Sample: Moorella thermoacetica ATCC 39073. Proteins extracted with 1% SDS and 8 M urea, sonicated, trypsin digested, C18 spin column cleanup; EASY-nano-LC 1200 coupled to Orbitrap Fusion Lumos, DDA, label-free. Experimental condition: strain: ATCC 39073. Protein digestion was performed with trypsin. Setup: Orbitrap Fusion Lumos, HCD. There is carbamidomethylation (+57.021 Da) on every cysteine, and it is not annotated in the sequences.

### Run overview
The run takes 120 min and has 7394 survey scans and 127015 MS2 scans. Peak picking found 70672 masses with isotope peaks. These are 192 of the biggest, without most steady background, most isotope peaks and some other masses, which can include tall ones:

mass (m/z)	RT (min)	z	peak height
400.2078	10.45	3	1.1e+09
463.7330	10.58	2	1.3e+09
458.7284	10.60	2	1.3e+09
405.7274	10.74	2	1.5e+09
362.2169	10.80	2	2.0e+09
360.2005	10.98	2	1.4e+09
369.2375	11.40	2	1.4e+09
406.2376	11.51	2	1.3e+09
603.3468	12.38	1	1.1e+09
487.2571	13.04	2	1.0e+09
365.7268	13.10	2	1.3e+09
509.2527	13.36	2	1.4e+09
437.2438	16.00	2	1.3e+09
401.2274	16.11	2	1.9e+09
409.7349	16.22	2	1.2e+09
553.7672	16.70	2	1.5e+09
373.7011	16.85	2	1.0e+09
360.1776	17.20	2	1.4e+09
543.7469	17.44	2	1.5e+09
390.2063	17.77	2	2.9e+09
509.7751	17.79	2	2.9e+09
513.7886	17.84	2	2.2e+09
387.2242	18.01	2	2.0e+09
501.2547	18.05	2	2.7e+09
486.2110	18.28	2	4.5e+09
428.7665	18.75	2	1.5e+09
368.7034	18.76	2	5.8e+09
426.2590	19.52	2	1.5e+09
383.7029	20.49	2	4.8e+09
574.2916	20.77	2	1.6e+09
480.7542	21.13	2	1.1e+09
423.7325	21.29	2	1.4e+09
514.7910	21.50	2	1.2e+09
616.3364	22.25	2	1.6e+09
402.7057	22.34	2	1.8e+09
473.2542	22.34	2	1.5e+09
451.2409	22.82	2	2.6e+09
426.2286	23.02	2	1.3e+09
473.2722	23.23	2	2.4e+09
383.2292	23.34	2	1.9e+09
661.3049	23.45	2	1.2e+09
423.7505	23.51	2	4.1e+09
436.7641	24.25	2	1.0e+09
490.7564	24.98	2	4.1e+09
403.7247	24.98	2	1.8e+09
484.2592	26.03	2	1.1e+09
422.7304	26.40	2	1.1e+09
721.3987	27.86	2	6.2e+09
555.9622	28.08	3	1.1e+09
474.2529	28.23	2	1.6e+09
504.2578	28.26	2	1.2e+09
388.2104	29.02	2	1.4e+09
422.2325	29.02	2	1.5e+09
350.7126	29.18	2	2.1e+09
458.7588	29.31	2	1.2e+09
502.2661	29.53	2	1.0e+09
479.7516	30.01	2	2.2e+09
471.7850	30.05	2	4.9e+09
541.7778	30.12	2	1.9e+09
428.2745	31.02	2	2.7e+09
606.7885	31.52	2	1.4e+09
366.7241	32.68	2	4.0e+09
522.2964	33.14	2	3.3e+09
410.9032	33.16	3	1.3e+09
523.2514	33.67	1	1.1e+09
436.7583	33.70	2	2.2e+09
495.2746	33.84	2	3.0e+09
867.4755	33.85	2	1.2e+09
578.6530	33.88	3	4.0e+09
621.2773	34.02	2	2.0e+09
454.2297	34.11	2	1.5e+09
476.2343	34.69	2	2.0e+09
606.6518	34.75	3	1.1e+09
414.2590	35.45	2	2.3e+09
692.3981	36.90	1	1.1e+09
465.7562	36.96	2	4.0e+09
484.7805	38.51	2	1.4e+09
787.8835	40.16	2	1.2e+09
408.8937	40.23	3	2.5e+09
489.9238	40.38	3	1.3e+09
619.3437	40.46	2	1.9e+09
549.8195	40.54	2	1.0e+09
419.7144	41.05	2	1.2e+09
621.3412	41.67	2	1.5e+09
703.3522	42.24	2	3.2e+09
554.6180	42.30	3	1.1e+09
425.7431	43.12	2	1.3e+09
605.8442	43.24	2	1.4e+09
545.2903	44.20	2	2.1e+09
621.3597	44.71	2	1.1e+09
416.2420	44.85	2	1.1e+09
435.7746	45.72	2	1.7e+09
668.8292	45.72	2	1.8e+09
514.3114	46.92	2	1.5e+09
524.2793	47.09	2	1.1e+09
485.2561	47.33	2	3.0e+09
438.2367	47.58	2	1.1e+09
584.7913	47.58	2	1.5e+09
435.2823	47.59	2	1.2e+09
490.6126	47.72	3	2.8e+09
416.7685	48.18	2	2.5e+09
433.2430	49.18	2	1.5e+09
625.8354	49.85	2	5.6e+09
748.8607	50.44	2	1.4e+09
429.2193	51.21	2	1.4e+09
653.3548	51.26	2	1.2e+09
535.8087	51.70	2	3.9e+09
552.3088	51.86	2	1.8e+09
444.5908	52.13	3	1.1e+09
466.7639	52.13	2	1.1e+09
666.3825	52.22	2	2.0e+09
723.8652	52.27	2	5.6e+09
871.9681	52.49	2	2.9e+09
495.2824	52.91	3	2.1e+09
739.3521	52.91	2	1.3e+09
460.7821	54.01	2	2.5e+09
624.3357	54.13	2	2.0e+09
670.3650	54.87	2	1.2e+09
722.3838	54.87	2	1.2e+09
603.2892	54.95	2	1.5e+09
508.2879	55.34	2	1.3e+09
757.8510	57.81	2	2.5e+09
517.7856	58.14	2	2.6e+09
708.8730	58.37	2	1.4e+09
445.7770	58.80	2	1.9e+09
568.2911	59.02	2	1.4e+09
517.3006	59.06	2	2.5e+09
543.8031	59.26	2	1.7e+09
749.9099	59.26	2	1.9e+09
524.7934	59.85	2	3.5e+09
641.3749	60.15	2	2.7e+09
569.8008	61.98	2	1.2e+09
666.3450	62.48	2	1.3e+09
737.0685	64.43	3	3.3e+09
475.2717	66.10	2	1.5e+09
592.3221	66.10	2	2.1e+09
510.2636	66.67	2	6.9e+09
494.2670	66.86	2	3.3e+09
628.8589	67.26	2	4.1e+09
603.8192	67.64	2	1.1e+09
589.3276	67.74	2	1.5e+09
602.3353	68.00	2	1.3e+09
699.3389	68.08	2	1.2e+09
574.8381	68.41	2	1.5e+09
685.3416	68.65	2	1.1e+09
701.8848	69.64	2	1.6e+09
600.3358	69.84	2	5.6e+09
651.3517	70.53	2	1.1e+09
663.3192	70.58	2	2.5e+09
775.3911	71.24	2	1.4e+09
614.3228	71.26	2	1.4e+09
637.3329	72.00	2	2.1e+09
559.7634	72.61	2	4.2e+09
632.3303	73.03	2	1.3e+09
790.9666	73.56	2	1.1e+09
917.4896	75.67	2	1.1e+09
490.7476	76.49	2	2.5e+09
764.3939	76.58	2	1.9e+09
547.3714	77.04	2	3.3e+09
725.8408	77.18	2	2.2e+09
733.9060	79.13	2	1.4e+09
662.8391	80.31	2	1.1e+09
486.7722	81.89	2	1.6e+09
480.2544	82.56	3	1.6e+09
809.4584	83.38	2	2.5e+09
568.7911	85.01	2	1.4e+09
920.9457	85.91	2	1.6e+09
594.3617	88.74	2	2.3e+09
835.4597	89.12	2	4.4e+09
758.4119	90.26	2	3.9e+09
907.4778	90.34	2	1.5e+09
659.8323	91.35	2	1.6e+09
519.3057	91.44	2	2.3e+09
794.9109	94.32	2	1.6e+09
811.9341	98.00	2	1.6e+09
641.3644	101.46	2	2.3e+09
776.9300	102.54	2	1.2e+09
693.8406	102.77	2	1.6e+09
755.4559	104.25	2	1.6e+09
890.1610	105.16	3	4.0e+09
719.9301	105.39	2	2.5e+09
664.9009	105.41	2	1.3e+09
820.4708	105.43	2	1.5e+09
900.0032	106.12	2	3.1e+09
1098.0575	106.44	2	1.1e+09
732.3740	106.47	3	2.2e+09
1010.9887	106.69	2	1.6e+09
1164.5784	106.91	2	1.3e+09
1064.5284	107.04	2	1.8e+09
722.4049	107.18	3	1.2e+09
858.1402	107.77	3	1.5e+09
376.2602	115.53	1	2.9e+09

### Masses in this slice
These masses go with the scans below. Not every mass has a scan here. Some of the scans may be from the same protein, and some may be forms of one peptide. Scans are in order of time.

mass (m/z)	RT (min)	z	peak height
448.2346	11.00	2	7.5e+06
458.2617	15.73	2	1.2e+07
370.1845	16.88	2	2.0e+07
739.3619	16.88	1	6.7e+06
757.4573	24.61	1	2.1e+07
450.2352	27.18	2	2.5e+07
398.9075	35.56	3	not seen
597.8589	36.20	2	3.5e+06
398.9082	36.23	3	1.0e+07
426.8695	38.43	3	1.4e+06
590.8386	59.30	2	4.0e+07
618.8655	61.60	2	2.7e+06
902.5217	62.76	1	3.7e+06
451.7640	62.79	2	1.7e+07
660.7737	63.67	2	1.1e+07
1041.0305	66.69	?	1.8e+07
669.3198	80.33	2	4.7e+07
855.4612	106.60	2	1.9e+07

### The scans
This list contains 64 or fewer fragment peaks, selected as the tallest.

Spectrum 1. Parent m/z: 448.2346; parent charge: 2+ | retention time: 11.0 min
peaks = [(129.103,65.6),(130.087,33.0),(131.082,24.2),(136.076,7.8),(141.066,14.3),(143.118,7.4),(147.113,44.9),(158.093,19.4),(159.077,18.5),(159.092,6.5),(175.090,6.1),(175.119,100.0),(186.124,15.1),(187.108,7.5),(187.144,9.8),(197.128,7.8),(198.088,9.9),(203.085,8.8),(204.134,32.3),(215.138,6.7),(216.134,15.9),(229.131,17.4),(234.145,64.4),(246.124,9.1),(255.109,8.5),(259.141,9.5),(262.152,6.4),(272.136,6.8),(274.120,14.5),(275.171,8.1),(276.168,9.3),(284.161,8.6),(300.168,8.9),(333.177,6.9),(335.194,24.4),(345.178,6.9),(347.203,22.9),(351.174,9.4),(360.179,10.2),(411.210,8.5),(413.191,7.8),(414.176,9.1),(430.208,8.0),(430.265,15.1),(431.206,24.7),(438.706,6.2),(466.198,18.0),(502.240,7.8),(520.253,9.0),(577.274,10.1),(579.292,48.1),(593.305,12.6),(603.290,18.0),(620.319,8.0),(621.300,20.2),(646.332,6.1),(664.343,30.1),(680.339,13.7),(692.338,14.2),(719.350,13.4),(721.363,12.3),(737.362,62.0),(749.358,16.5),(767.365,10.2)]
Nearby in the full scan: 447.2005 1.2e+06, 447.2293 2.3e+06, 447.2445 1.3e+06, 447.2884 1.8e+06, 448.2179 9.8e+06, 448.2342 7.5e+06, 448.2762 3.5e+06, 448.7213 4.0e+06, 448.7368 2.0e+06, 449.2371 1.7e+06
What each peak is: y1+ (147.113), y2+ (204.134), y3+ (275.171), b2+ (272.136), b4+ (520.253), b5+ (621.300), b6+ (692.338), b7+ (749.358), y1-H2O+ (129.103), y1-NH3+ (130.087), y2-H2O+ (186.124), y2-NH3+ (187.108), b2-NH3+ (255.109), b4-H2O+ (502.240), b5-H2O+ (603.290), a5+ (593.305), a6+ (664.343), a7+ (721.363)
Suggested sequence: RDFTTAGK (prob. 0.99)

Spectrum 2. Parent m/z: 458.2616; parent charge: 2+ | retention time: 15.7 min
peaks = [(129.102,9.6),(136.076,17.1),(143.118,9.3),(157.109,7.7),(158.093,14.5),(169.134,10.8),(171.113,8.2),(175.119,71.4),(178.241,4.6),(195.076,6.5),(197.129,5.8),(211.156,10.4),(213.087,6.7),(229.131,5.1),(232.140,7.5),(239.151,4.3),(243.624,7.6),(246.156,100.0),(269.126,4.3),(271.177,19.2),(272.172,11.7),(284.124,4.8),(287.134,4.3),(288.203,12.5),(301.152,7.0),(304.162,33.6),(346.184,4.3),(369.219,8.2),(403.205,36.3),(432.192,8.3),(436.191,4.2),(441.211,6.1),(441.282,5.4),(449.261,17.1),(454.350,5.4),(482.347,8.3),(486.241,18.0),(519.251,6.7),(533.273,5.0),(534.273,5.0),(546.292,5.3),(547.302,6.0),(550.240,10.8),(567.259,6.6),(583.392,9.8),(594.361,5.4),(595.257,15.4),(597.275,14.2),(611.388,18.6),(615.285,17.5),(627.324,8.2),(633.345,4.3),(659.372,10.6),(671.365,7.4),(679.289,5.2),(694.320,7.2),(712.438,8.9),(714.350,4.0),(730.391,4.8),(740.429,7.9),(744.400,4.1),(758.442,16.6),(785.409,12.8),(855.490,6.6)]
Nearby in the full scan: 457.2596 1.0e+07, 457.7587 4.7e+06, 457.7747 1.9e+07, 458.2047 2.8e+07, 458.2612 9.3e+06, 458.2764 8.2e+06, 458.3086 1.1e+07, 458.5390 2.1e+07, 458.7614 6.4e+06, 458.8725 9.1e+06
What each peak is: y1+ (175.119), y2+ (272.172), y3+ (369.219), b4+ (547.302), y1-H2O+ (157.109), y1-NH3+ (158.093), y5-NH3+ (671.365), y6-NH3+ (785.409), b5-NH3+ (627.324), parent-H2O++ (449.261), imm Y (136.076)
Suggested sequence: INYRPPR (prob. 0.25); else anything else (prob. 0.75)
Probable co-eluting peptide: RVILEER, charge 2, m/z 457.78; its peaks: y2+ (304.162), b4+ (482.347), y4+ (546.292), b5+ (611.388), y5+ (659.372), b6+ (740.429), y6+ (758.442)

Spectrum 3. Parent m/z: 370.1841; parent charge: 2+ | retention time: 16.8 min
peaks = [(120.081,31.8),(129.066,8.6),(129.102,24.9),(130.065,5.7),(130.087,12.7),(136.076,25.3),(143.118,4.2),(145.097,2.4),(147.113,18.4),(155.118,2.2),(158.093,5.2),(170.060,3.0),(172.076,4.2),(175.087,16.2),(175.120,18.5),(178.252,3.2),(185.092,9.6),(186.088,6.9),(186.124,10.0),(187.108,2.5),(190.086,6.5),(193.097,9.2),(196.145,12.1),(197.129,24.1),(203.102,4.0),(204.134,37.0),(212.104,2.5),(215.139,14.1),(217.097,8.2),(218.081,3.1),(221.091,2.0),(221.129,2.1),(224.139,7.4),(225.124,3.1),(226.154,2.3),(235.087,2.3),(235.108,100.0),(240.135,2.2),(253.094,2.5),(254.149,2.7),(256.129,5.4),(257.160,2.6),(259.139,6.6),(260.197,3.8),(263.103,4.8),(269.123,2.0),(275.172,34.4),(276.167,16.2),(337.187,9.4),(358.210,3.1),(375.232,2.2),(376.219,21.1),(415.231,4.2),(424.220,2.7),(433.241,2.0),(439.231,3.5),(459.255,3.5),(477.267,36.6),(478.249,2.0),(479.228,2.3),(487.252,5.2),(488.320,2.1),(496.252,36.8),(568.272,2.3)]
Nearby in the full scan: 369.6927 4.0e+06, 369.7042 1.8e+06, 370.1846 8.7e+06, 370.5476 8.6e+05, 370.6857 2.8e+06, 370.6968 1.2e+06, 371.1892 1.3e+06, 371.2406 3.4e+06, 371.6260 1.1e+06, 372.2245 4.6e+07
Against scan 1, the neutral mass is about 156.10 Da lighter. Shared peaks include scan 1's y1+, y2+ and y3+.
What each peak is: y1+ (147.113), y2+ (204.134), y3+ (275.172), y4+ (376.219), y5+ (477.267), b2+ (263.103), y1-H2O+ (129.102), y1-NH3+ (130.087), y2-H2O+ (186.124), y2-NH3+ (187.108), y3-H2O+ (257.160), y4-H2O+ (358.210), y5-H2O+ (459.255), a2+ (235.108), AG internal (129.066), TT-H2O internal (185.092), TT internal (203.102), imm F (120.081)
Suggested sequence: DFTTAGK (prob. 0.90)

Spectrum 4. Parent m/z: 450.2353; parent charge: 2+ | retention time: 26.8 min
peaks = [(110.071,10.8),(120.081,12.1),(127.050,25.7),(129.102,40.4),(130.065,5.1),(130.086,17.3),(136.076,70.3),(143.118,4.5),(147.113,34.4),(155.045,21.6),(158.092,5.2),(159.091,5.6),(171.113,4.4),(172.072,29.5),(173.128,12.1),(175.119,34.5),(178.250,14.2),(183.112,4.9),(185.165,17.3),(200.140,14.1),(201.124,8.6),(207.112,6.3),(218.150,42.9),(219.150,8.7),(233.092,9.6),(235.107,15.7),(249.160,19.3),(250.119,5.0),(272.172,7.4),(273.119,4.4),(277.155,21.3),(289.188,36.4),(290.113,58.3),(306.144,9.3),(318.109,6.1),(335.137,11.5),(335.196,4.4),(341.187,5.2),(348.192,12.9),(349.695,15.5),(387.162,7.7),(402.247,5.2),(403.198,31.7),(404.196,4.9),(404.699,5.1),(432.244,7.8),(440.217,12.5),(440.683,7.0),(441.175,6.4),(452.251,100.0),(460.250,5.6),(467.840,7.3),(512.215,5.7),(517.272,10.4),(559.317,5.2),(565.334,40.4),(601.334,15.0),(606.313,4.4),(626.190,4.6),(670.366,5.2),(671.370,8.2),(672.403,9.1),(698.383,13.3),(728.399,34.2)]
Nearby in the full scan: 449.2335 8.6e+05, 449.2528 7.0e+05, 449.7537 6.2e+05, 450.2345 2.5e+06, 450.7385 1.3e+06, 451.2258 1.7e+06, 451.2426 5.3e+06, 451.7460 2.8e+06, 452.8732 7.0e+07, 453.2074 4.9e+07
What each peak is: y1+ (147.113), y2+ (218.150), y3+ (289.188), y4+ (452.251), y5+ (565.334), y6+ (728.399), b2+ (172.072), b3+ (335.137), y1-H2O+ (129.102), y1-NH3+ (130.086), y2-H2O+ (200.140), y2-NH3+ (201.124), b2-NH3+ (155.045), b3-NH3+ (318.109), YA-CO internal (207.112), YA internal (235.107), YL-CO internal (249.160), YL internal (277.155), YAA internal (306.144), LYA internal (348.192), YLY internal (440.217), imm Y (136.076)
Suggested sequence: GNYLYAAK (prob. 0.99)

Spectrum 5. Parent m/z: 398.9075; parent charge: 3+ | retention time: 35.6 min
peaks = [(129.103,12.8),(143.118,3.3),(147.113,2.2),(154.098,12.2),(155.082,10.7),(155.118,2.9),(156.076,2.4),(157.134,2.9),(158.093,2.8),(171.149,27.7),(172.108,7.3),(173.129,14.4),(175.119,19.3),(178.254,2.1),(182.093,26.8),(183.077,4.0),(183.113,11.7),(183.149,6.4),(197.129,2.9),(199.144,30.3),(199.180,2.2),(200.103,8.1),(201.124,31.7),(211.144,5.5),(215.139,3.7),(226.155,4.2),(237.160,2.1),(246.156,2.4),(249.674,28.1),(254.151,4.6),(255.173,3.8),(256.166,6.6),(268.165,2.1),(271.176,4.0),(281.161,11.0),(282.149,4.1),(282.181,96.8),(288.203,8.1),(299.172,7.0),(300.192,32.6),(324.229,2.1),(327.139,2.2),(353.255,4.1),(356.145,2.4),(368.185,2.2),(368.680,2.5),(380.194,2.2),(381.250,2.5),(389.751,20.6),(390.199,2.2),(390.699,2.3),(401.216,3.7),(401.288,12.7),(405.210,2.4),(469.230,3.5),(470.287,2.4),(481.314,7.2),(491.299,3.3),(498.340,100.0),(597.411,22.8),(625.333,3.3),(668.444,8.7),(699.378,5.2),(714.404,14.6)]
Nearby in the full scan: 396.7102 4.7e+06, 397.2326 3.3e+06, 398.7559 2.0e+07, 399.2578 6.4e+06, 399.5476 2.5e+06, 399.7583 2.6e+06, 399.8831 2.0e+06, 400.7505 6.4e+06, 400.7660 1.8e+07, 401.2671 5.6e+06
What each peak is: y1+ (147.113), y6+ (714.404), b3+ (256.166), b5+ (481.314), y1-H2O+ (129.103)
Suggested sequence: AAIPKPEELVK (prob. 0.90)
Probable co-eluting peptide: QAVPLLR, charge 2, m/z 398.76; its peaks: y1+ (175.119), b2+ (200.103), y2+ (288.203), b3+ (299.172), y3+ (401.288), y4+ (498.340), y5+ (597.411), y6+ (668.444)

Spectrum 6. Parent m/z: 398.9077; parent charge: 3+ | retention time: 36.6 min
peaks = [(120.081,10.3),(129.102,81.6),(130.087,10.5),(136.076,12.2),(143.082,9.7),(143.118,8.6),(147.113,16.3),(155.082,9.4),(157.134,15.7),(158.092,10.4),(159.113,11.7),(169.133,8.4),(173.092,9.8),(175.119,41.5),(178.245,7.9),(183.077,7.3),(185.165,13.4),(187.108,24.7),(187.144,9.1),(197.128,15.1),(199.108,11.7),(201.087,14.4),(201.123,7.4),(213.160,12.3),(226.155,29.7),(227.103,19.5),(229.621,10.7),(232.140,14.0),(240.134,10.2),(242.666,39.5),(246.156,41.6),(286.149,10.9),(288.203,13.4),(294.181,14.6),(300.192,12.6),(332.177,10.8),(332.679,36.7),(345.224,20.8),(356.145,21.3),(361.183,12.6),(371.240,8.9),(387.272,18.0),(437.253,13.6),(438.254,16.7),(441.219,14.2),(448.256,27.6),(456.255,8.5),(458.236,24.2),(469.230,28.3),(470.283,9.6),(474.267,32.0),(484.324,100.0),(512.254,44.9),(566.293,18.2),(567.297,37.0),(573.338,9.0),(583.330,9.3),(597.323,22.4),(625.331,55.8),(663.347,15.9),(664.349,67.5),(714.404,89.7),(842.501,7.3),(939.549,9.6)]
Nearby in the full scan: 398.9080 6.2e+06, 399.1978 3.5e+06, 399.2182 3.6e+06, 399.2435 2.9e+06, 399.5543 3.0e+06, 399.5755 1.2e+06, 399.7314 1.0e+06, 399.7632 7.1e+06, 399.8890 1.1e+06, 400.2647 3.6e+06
What each peak is: y1+ (147.113), y6+ (714.404), y7+ (842.501), y8+ (939.549), y8++ (470.283), b2+ (143.082), y1-H2O+ (129.102), y1-NH3+ (130.087)
Suggested sequence: AAIPKPEELVK (prob. 0.90)

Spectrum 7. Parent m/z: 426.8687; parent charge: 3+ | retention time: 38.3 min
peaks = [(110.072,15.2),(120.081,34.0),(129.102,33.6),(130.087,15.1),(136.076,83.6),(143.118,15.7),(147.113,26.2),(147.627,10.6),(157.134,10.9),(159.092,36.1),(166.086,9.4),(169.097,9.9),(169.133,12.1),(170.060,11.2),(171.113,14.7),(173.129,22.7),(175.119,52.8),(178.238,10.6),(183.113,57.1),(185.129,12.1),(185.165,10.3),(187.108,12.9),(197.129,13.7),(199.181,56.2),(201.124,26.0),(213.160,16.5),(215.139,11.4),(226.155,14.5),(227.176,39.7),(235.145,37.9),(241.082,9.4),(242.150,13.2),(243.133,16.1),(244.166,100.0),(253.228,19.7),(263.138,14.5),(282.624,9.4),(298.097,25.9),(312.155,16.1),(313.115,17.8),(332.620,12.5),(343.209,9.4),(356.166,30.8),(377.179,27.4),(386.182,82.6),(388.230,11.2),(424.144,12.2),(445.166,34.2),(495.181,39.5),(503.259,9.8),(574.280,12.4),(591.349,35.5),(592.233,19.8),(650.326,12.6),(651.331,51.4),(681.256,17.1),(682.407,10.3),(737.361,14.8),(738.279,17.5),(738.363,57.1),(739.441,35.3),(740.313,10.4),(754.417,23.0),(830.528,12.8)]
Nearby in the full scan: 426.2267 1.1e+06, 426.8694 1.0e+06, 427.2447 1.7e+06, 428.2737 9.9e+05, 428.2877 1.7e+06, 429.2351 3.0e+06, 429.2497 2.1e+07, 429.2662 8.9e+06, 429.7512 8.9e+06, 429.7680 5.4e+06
What each peak is: y1+ (147.113), y2+ (244.166), y6+ (574.280), b2+ (298.097), b3+ (445.166), b4+ (592.233), y1-H2O+ (129.102), y1-NH3+ (130.087), y2-H2O+ (226.155), imm H (110.072), imm F (120.081)
Suggested sequence: CHFFIGTGDPK (prob. 0.80); else anything else (prob. 0.20)

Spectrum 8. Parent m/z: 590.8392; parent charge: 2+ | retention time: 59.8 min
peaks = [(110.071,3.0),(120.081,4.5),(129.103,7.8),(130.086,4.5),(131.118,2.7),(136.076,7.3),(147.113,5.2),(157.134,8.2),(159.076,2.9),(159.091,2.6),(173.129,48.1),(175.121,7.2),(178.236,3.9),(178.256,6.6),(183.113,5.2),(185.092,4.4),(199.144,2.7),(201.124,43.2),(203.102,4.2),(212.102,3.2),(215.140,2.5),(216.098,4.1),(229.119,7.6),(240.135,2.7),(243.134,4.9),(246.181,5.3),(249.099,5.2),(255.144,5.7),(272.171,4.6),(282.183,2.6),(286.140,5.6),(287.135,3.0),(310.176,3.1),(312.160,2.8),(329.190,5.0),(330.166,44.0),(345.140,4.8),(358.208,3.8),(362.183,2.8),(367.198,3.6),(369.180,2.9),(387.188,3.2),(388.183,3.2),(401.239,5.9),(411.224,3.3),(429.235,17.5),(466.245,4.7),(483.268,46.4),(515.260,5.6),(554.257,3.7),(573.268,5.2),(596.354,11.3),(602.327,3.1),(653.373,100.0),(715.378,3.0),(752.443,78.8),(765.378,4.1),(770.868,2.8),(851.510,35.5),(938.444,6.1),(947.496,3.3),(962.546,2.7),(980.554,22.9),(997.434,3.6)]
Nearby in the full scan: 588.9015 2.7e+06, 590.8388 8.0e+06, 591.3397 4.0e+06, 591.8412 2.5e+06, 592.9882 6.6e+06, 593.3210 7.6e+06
What each peak is: y1+ (175.121), y2+ (272.171), y4+ (483.268), y5+ (596.354), y6+ (653.373), y7+ (752.443), y8+ (851.510), y9+ (980.554), b2+ (201.124), b3+ (330.166), b4+ (429.235), y2-NH3+ (255.144), y4-NH3+ (466.245), y9-H2O+ (962.546), b2-H2O+ (183.113), b3-H2O+ (312.160), b4-H2O+ (411.224), a2+ (173.129), a4+ (401.239), VV internal (199.144), PN internal (212.102), LE-CO internal (215.140), EV internal (229.119), LE internal (243.134)
Suggested sequence: SLEVVGLPNPR (prob. 0.99)

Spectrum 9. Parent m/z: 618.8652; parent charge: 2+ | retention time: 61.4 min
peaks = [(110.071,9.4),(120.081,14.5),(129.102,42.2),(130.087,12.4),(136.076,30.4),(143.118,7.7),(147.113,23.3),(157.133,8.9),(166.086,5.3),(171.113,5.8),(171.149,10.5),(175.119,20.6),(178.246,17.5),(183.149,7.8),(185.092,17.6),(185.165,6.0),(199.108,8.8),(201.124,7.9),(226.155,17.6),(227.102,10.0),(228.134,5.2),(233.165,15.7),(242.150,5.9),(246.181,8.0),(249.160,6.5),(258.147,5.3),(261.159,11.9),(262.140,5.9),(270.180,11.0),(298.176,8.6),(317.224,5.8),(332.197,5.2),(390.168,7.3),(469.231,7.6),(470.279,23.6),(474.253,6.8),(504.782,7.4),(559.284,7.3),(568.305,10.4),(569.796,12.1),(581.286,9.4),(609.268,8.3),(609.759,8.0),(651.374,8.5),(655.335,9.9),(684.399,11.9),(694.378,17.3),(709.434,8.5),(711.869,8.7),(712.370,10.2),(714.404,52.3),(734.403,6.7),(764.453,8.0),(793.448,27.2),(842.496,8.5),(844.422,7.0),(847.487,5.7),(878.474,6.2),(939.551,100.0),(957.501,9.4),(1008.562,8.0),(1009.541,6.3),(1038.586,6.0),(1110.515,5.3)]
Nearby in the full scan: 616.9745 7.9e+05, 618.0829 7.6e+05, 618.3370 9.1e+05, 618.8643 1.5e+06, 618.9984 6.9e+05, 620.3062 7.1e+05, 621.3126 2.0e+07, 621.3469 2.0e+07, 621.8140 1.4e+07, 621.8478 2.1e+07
Compared with scan 6, the neutral mass is about 42.01 Da heavier. Recurring here: that scan's y1+, y6+, y7+, y8+ and y8++. Shifted by that mass: scan 6's b2+ to 185.092.
What each peak is: y1+ (147.113), y2+ (246.181), y6+ (714.404), y7+ (842.496), y8+ (939.551), y8++ (470.279), b2+ (185.092), b3+ (298.176), y1-H2O+ (129.102), y1-NH3+ (130.087), a3+ (270.180), PEEL internal (469.231), PKPEEL internal (694.378)
Suggested sequence: [Acetyl]-AAIPKPEELVK (prob. 0.99)

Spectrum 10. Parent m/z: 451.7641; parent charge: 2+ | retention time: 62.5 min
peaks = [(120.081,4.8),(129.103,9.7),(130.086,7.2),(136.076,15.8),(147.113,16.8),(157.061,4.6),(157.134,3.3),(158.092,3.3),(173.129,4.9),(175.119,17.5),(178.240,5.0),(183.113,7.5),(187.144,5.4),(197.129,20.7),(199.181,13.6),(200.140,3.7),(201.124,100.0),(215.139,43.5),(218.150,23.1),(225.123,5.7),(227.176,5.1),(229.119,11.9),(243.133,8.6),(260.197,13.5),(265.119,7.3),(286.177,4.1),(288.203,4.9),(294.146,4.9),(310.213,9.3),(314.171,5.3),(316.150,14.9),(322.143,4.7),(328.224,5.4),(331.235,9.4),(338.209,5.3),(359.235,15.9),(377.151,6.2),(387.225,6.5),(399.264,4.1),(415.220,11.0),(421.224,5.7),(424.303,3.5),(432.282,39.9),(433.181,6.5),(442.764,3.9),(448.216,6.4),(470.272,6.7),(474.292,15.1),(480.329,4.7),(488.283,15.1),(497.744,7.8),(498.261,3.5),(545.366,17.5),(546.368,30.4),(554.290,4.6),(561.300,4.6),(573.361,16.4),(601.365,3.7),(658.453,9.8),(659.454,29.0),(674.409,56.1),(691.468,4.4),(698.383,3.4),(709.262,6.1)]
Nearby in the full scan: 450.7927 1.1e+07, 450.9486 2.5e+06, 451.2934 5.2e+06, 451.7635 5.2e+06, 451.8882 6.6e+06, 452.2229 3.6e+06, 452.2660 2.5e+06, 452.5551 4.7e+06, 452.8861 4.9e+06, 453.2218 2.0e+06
What each peak is: y1+ (147.113), y2+ (260.197), y4+ (474.292), y5+ (573.361), y6+ (674.409), b2+ (229.119), y1-H2O+ (129.103), y1-NH3+ (130.086), a2+ (201.124), VDV internal (314.171), TVD internal (316.150), TVDV internal (415.220)
Suggested sequence: DLTVDVLK (prob. 0.99)
Probable co-eluting peptide: ELLITLAK, charge 2, m/z 450.79; its peaks: y2+ (218.150), b2+ (243.133), y3+ (331.235), y4+ (432.282), y5+ (545.366), y6+ (658.453)

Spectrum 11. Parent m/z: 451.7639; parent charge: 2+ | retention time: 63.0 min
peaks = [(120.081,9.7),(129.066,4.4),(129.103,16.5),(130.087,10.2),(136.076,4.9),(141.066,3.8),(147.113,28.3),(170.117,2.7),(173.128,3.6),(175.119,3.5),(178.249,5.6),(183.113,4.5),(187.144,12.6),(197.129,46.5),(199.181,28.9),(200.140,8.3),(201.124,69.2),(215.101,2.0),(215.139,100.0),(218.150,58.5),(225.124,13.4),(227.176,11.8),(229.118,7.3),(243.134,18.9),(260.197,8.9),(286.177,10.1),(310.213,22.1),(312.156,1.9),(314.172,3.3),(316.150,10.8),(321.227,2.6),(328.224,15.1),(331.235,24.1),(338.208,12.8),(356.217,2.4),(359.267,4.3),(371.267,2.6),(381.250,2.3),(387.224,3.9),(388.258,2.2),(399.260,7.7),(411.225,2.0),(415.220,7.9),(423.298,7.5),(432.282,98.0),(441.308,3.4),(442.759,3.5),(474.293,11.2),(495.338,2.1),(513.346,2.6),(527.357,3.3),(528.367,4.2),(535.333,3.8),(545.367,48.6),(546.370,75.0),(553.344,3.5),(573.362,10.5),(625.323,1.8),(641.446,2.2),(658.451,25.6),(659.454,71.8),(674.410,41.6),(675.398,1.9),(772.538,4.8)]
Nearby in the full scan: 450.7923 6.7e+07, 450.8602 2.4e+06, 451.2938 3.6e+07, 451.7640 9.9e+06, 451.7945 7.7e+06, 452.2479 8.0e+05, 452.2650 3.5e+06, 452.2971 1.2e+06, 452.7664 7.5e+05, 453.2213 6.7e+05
The same precursor as scan 10. Shared peaks include that scan's b2+, y1+, y2+, y4+, y5+ and y6+.
What each peak is: y1+ (147.113), y2+ (260.197), y3+ (359.267), y4+ (474.293), y5+ (573.362), y6+ (674.410), b2+ (229.118), y1-H2O+ (129.103), y1-NH3+ (130.087), b3-H2O+ (312.156), b4-H2O+ (411.225), b6-H2O+ (625.323), a2+ (201.124), parent-H2O++ (442.759)
Suggested sequence: DLTVDVLK (prob. 0.99)
Probable co-eluting peptide: ELLITLAK, charge 2, m/z 450.79; its peaks: y2+ (218.150), b2+ (243.134), y3+ (331.235), b3+ (356.217), y4+ (432.282), y5+ (545.367), y6+ (658.451)

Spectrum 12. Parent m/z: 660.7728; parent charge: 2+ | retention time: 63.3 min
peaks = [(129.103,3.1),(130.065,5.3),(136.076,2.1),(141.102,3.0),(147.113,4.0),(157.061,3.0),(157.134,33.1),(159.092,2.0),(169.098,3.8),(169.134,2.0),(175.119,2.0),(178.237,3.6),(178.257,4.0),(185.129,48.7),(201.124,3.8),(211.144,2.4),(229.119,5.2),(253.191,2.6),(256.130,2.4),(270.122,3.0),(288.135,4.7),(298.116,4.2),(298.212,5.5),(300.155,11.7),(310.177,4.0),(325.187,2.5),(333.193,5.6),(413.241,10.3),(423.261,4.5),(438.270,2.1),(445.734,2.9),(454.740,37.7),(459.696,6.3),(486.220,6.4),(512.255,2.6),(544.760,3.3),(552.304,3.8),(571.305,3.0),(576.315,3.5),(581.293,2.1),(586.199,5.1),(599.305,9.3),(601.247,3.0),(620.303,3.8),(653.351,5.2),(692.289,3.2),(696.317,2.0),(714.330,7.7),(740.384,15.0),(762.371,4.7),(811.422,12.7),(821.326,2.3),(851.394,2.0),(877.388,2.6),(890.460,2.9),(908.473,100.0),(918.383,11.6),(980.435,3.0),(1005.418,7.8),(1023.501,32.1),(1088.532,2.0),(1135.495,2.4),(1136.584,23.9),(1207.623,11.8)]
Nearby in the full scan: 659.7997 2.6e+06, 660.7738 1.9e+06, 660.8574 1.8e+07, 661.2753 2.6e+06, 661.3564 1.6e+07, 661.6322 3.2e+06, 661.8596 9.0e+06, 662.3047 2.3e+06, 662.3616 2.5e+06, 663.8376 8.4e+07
What each peak is: y1+ (147.113), y2+ (333.193), y5+ (692.289), y6+ (821.326), y7+ (918.383), y7++ (459.696), y8+ (1005.418), y1-H2O+ (129.103), b2-H2O+ (298.116), a2+ (288.135), imm W (159.092)
Suggested sequence: EWSPEDEDWK (prob. 0.90)

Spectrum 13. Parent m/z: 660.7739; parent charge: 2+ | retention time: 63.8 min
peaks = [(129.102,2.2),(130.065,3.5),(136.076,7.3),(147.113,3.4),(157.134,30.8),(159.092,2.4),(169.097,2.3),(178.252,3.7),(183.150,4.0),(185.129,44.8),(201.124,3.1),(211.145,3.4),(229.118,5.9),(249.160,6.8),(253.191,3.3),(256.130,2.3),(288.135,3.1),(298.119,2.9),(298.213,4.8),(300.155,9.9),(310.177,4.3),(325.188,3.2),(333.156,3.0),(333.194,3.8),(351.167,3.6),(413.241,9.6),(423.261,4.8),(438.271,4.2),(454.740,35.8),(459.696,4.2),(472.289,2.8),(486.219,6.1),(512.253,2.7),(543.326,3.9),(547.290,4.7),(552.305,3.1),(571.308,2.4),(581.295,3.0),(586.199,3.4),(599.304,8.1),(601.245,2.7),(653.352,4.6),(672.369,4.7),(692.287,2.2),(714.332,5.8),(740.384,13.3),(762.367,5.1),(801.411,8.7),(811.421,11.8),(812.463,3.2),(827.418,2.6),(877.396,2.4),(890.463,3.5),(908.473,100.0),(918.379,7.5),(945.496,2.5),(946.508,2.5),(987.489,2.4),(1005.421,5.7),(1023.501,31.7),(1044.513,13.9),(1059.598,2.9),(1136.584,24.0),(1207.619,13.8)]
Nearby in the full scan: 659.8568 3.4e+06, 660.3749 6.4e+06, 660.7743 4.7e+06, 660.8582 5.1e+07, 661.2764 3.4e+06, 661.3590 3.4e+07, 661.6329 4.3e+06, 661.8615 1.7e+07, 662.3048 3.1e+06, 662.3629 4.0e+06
Same precursor as scan 12. Recurring here: that scan's y1+, y2+, y5+, y7+, y7++ and y8+.
What each peak is: y1+ (147.113), y2+ (333.194), y5+ (692.287), y7+ (918.379), y7++ (459.696), y8+ (1005.421), y1-H2O+ (129.102), b2-H2O+ (298.119), a2+ (288.135), imm W (159.092)
Suggested sequence: EWSPEDEDWK (prob. 0.90)
Probable co-eluting peptide: LYGWEEAPVTR, charge 2, m/z 660.83; its peaks: y4+ (472.289), y5+ (543.326), y6+ (672.369), y7+ (801.411), y8+ (987.489), y9+ (1044.513)

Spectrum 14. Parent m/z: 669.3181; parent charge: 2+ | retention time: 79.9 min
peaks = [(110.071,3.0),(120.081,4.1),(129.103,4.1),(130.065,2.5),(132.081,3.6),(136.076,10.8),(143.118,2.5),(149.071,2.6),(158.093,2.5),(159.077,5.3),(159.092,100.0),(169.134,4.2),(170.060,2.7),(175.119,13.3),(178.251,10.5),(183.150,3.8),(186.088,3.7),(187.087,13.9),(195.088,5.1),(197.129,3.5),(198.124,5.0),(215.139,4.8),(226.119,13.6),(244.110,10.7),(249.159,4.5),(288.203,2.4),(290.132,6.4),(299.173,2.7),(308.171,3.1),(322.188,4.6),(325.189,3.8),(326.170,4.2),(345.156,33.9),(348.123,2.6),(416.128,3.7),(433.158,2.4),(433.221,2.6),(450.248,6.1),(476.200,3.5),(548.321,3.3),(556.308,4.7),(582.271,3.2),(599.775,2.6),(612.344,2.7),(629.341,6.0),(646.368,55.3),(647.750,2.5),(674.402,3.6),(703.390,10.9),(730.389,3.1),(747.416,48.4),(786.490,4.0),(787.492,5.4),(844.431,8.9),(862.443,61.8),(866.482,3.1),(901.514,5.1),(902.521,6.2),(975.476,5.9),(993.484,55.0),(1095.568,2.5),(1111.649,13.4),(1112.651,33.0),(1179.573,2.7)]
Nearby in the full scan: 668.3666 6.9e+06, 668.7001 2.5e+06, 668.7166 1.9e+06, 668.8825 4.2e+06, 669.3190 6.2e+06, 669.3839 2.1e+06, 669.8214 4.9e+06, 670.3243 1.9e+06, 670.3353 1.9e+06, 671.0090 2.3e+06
What each peak is: y1+ (175.119), y2+ (322.188), y3+ (450.248), y5+ (646.368), y6+ (747.416), y7+ (862.443), y8+ (993.484), y9+ (1179.573), b2+ (159.077), b3+ (345.156), b4+ (476.200), y1-NH3+ (158.093), y3-NH3+ (433.221), y5-NH3+ (629.341), y6-NH3+ (730.389), y7-H2O+ (844.431), y8-H2O+ (975.476), PV-CO internal (169.134), PV internal (197.129), GW internal (244.110), PVQ internal (325.189), MDT internal (348.123), WMD internal (433.158), imm F (120.081), imm W (159.092)
Suggested sequence: TGWMDTPVQFR (prob. 0.99)

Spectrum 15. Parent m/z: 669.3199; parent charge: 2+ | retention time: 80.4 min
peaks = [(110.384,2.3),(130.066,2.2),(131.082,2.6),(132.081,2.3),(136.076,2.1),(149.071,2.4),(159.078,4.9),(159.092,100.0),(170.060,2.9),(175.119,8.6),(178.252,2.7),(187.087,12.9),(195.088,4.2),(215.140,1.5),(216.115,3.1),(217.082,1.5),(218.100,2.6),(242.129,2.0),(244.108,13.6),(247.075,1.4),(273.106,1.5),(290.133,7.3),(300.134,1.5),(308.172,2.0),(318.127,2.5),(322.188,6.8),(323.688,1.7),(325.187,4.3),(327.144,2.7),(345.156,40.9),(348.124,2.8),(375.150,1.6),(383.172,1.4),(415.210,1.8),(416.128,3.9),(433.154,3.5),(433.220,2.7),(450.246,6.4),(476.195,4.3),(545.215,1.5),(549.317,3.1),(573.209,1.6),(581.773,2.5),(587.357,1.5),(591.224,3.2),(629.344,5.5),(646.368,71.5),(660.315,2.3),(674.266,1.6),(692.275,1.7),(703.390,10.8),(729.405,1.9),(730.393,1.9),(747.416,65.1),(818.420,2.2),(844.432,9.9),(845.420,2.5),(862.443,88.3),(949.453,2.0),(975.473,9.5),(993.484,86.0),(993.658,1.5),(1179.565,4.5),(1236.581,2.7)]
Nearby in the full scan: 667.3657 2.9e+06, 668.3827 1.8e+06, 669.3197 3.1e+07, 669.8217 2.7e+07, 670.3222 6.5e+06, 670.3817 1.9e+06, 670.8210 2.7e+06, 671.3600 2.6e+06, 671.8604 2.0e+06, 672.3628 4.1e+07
Same precursor as scan 14. The peaks in common include scan 14's y1+, y2+, y3+, y5+, y6+, y7+, y8+ and y9+.
What each peak is: y1+ (175.119), y2+ (322.188), y3+ (450.246), y4+ (549.317), y5+ (646.368), y5++ (323.688), y6+ (747.416), y7+ (862.443), y8+ (993.484), y9+ (1179.565), y10+ (1236.581), b2+ (159.078), b3+ (345.156), b4+ (476.195), b5+ (591.224), b6+ (692.275), y3-NH3+ (433.220), y5-NH3+ (629.344), y6-H2O+ (729.405), y6-NH3+ (730.393), y7-H2O+ (844.432), y7-NH3+ (845.420), y8-H2O+ (975.473), y9-NH3++ (581.773), b3-H2O+ (327.144), b5-H2O+ (573.209), b6-H2O+ (674.266), a2+ (131.082), parent-H2O++ (660.315), GW-CO internal (216.115), DT internal (217.082), GW internal (244.108), MD internal (247.075), WM-CO internal (290.133), WM internal (318.127), PVQ internal (325.187), MDT internal (348.124), GWM internal (375.150), WMD internal (433.154), imm W (159.092)
Suggested sequence: TGWMDTPVQFR (prob. 0.99)

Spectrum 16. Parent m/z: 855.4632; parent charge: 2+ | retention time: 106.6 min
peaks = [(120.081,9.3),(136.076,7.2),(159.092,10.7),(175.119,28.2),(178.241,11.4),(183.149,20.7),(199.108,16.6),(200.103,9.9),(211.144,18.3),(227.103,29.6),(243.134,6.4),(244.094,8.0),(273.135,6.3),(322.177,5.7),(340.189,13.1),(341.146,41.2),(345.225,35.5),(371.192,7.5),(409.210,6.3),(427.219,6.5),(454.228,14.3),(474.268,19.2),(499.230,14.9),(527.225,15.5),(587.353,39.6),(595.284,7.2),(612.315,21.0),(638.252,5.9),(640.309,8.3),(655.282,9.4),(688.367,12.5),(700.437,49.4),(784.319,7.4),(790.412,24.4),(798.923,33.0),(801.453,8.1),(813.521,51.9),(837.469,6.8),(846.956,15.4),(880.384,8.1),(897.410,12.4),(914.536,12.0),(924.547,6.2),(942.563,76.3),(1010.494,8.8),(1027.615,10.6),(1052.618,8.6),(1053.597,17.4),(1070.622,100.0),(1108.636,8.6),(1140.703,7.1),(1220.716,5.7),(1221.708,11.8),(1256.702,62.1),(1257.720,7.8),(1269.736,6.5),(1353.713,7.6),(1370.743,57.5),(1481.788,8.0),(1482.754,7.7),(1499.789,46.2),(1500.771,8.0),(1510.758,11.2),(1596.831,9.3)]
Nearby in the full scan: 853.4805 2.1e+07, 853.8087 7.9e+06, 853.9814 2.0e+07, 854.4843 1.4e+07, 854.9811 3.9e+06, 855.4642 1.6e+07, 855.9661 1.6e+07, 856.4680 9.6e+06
What each peak is: y1+ (175.119), y3+ (345.225), y4+ (474.268), y5+ (587.353), y6+ (700.437), y7+ (813.521), y8+ (942.563), y9+ (1070.622), y10+ (1256.702), y11+ (1370.743), y12+ (1499.789), y13+ (1596.831), y13++ (798.923), b2+ (211.144), b3+ (340.189), b4+ (454.228), b5+ (640.309), b7+ (897.410), b8+ (1010.494), y8-H2O+ (924.547), y9-H2O+ (1052.618), y9-NH3+ (1053.597), y11-NH3+ (1353.713), y12-H2O+ (1481.788), y12-NH3+ (1482.754), y13-NH3++ (790.412), b3-H2O+ (322.177), b7-NH3+ (880.384), a2+ (183.149), a5+ (612.315), parent-NH3++ (846.956), PE-CO internal (199.108), PE internal (227.103), EI internal (243.134), EN internal (244.094), PEN internal (341.146), QEI internal (371.192), PENW internal (527.225), PENWQ internal (655.282), imm W (159.092)
Suggested sequence: LPENWQEIILEGLR (prob. 0.99)

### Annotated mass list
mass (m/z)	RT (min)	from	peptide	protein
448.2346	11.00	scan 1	RDFTTAGK	Putative sulfite reductase-associated electron transfer protein DsrK (Q2RI27)
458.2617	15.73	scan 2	INYRPPR (only a guess)	Putative sulfite reductase-associated electron transfer protein DsrK (Q2RI27), if the peptide is right
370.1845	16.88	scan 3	DFTTAGK	Putative sulfite reductase-associated electron transfer protein DsrK (Q2RI27)
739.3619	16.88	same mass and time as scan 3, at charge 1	DFTTAGK	Putative sulfite reductase-associated electron transfer protein DsrK (Q2RI27)
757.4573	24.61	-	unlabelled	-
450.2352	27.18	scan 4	GNYLYAAK	Putative sulfite reductase-associated electron transfer protein DsrK (Q2RI27)
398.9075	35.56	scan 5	AAIPKPEELVK	Putative sulfite reductase-associated electron transfer protein DsrK (Q2RI27)
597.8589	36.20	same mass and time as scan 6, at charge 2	AAIPKPEELVK	Putative sulfite reductase-associated electron transfer protein DsrK (Q2RI27)
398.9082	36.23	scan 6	AAIPKPEELVK	Putative sulfite reductase-associated electron transfer protein DsrK (Q2RI27)
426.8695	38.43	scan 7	CHFFIGTGDPK (uncertain)	Putative sulfite reductase-associated electron transfer protein DsrK (Q2RI27), if the peptide is right
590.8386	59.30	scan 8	SLEVVGLPNPR	Putative sulfite reductase-associated electron transfer protein DsrK (Q2RI27)
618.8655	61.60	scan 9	[Acetyl]-AAIPKPEELVK	Putative sulfite reductase-associated electron transfer protein DsrK (Q2RI27)
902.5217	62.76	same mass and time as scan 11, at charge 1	DLTVDVLK	Putative sulfite reductase-associated electron transfer protein DsrK (Q2RI27)
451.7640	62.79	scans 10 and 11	DLTVDVLK	Putative sulfite reductase-associated electron transfer protein DsrK (Q2RI27)
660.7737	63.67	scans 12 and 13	EWSPEDEDWK	Putative sulfite reductase-associated electron transfer protein DsrK (Q2RI27)
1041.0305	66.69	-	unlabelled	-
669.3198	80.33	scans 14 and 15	TGWMDTPVQFR	Putative sulfite reductase-associated electron transfer protein DsrK (Q2RI27)
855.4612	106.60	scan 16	LPENWQEIILEGLR	Putative sulfite reductase-associated electron transfer protein DsrK (Q2RI27)

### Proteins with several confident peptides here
- Scans 1, 3, 4, 5, 6, 8, 9, 10, 11, 12, 13, 14, 15 and 16: 9 peptides of Putative sulfite reductase-associated electron transfer protein DsrK (Moth_1606, Q2RI27). These scans cover residues 2-12, 20-30, 32-39, 42-76, 128-135 and 145-152 of its 541 residues. Scans 2 and 7 may belong here too.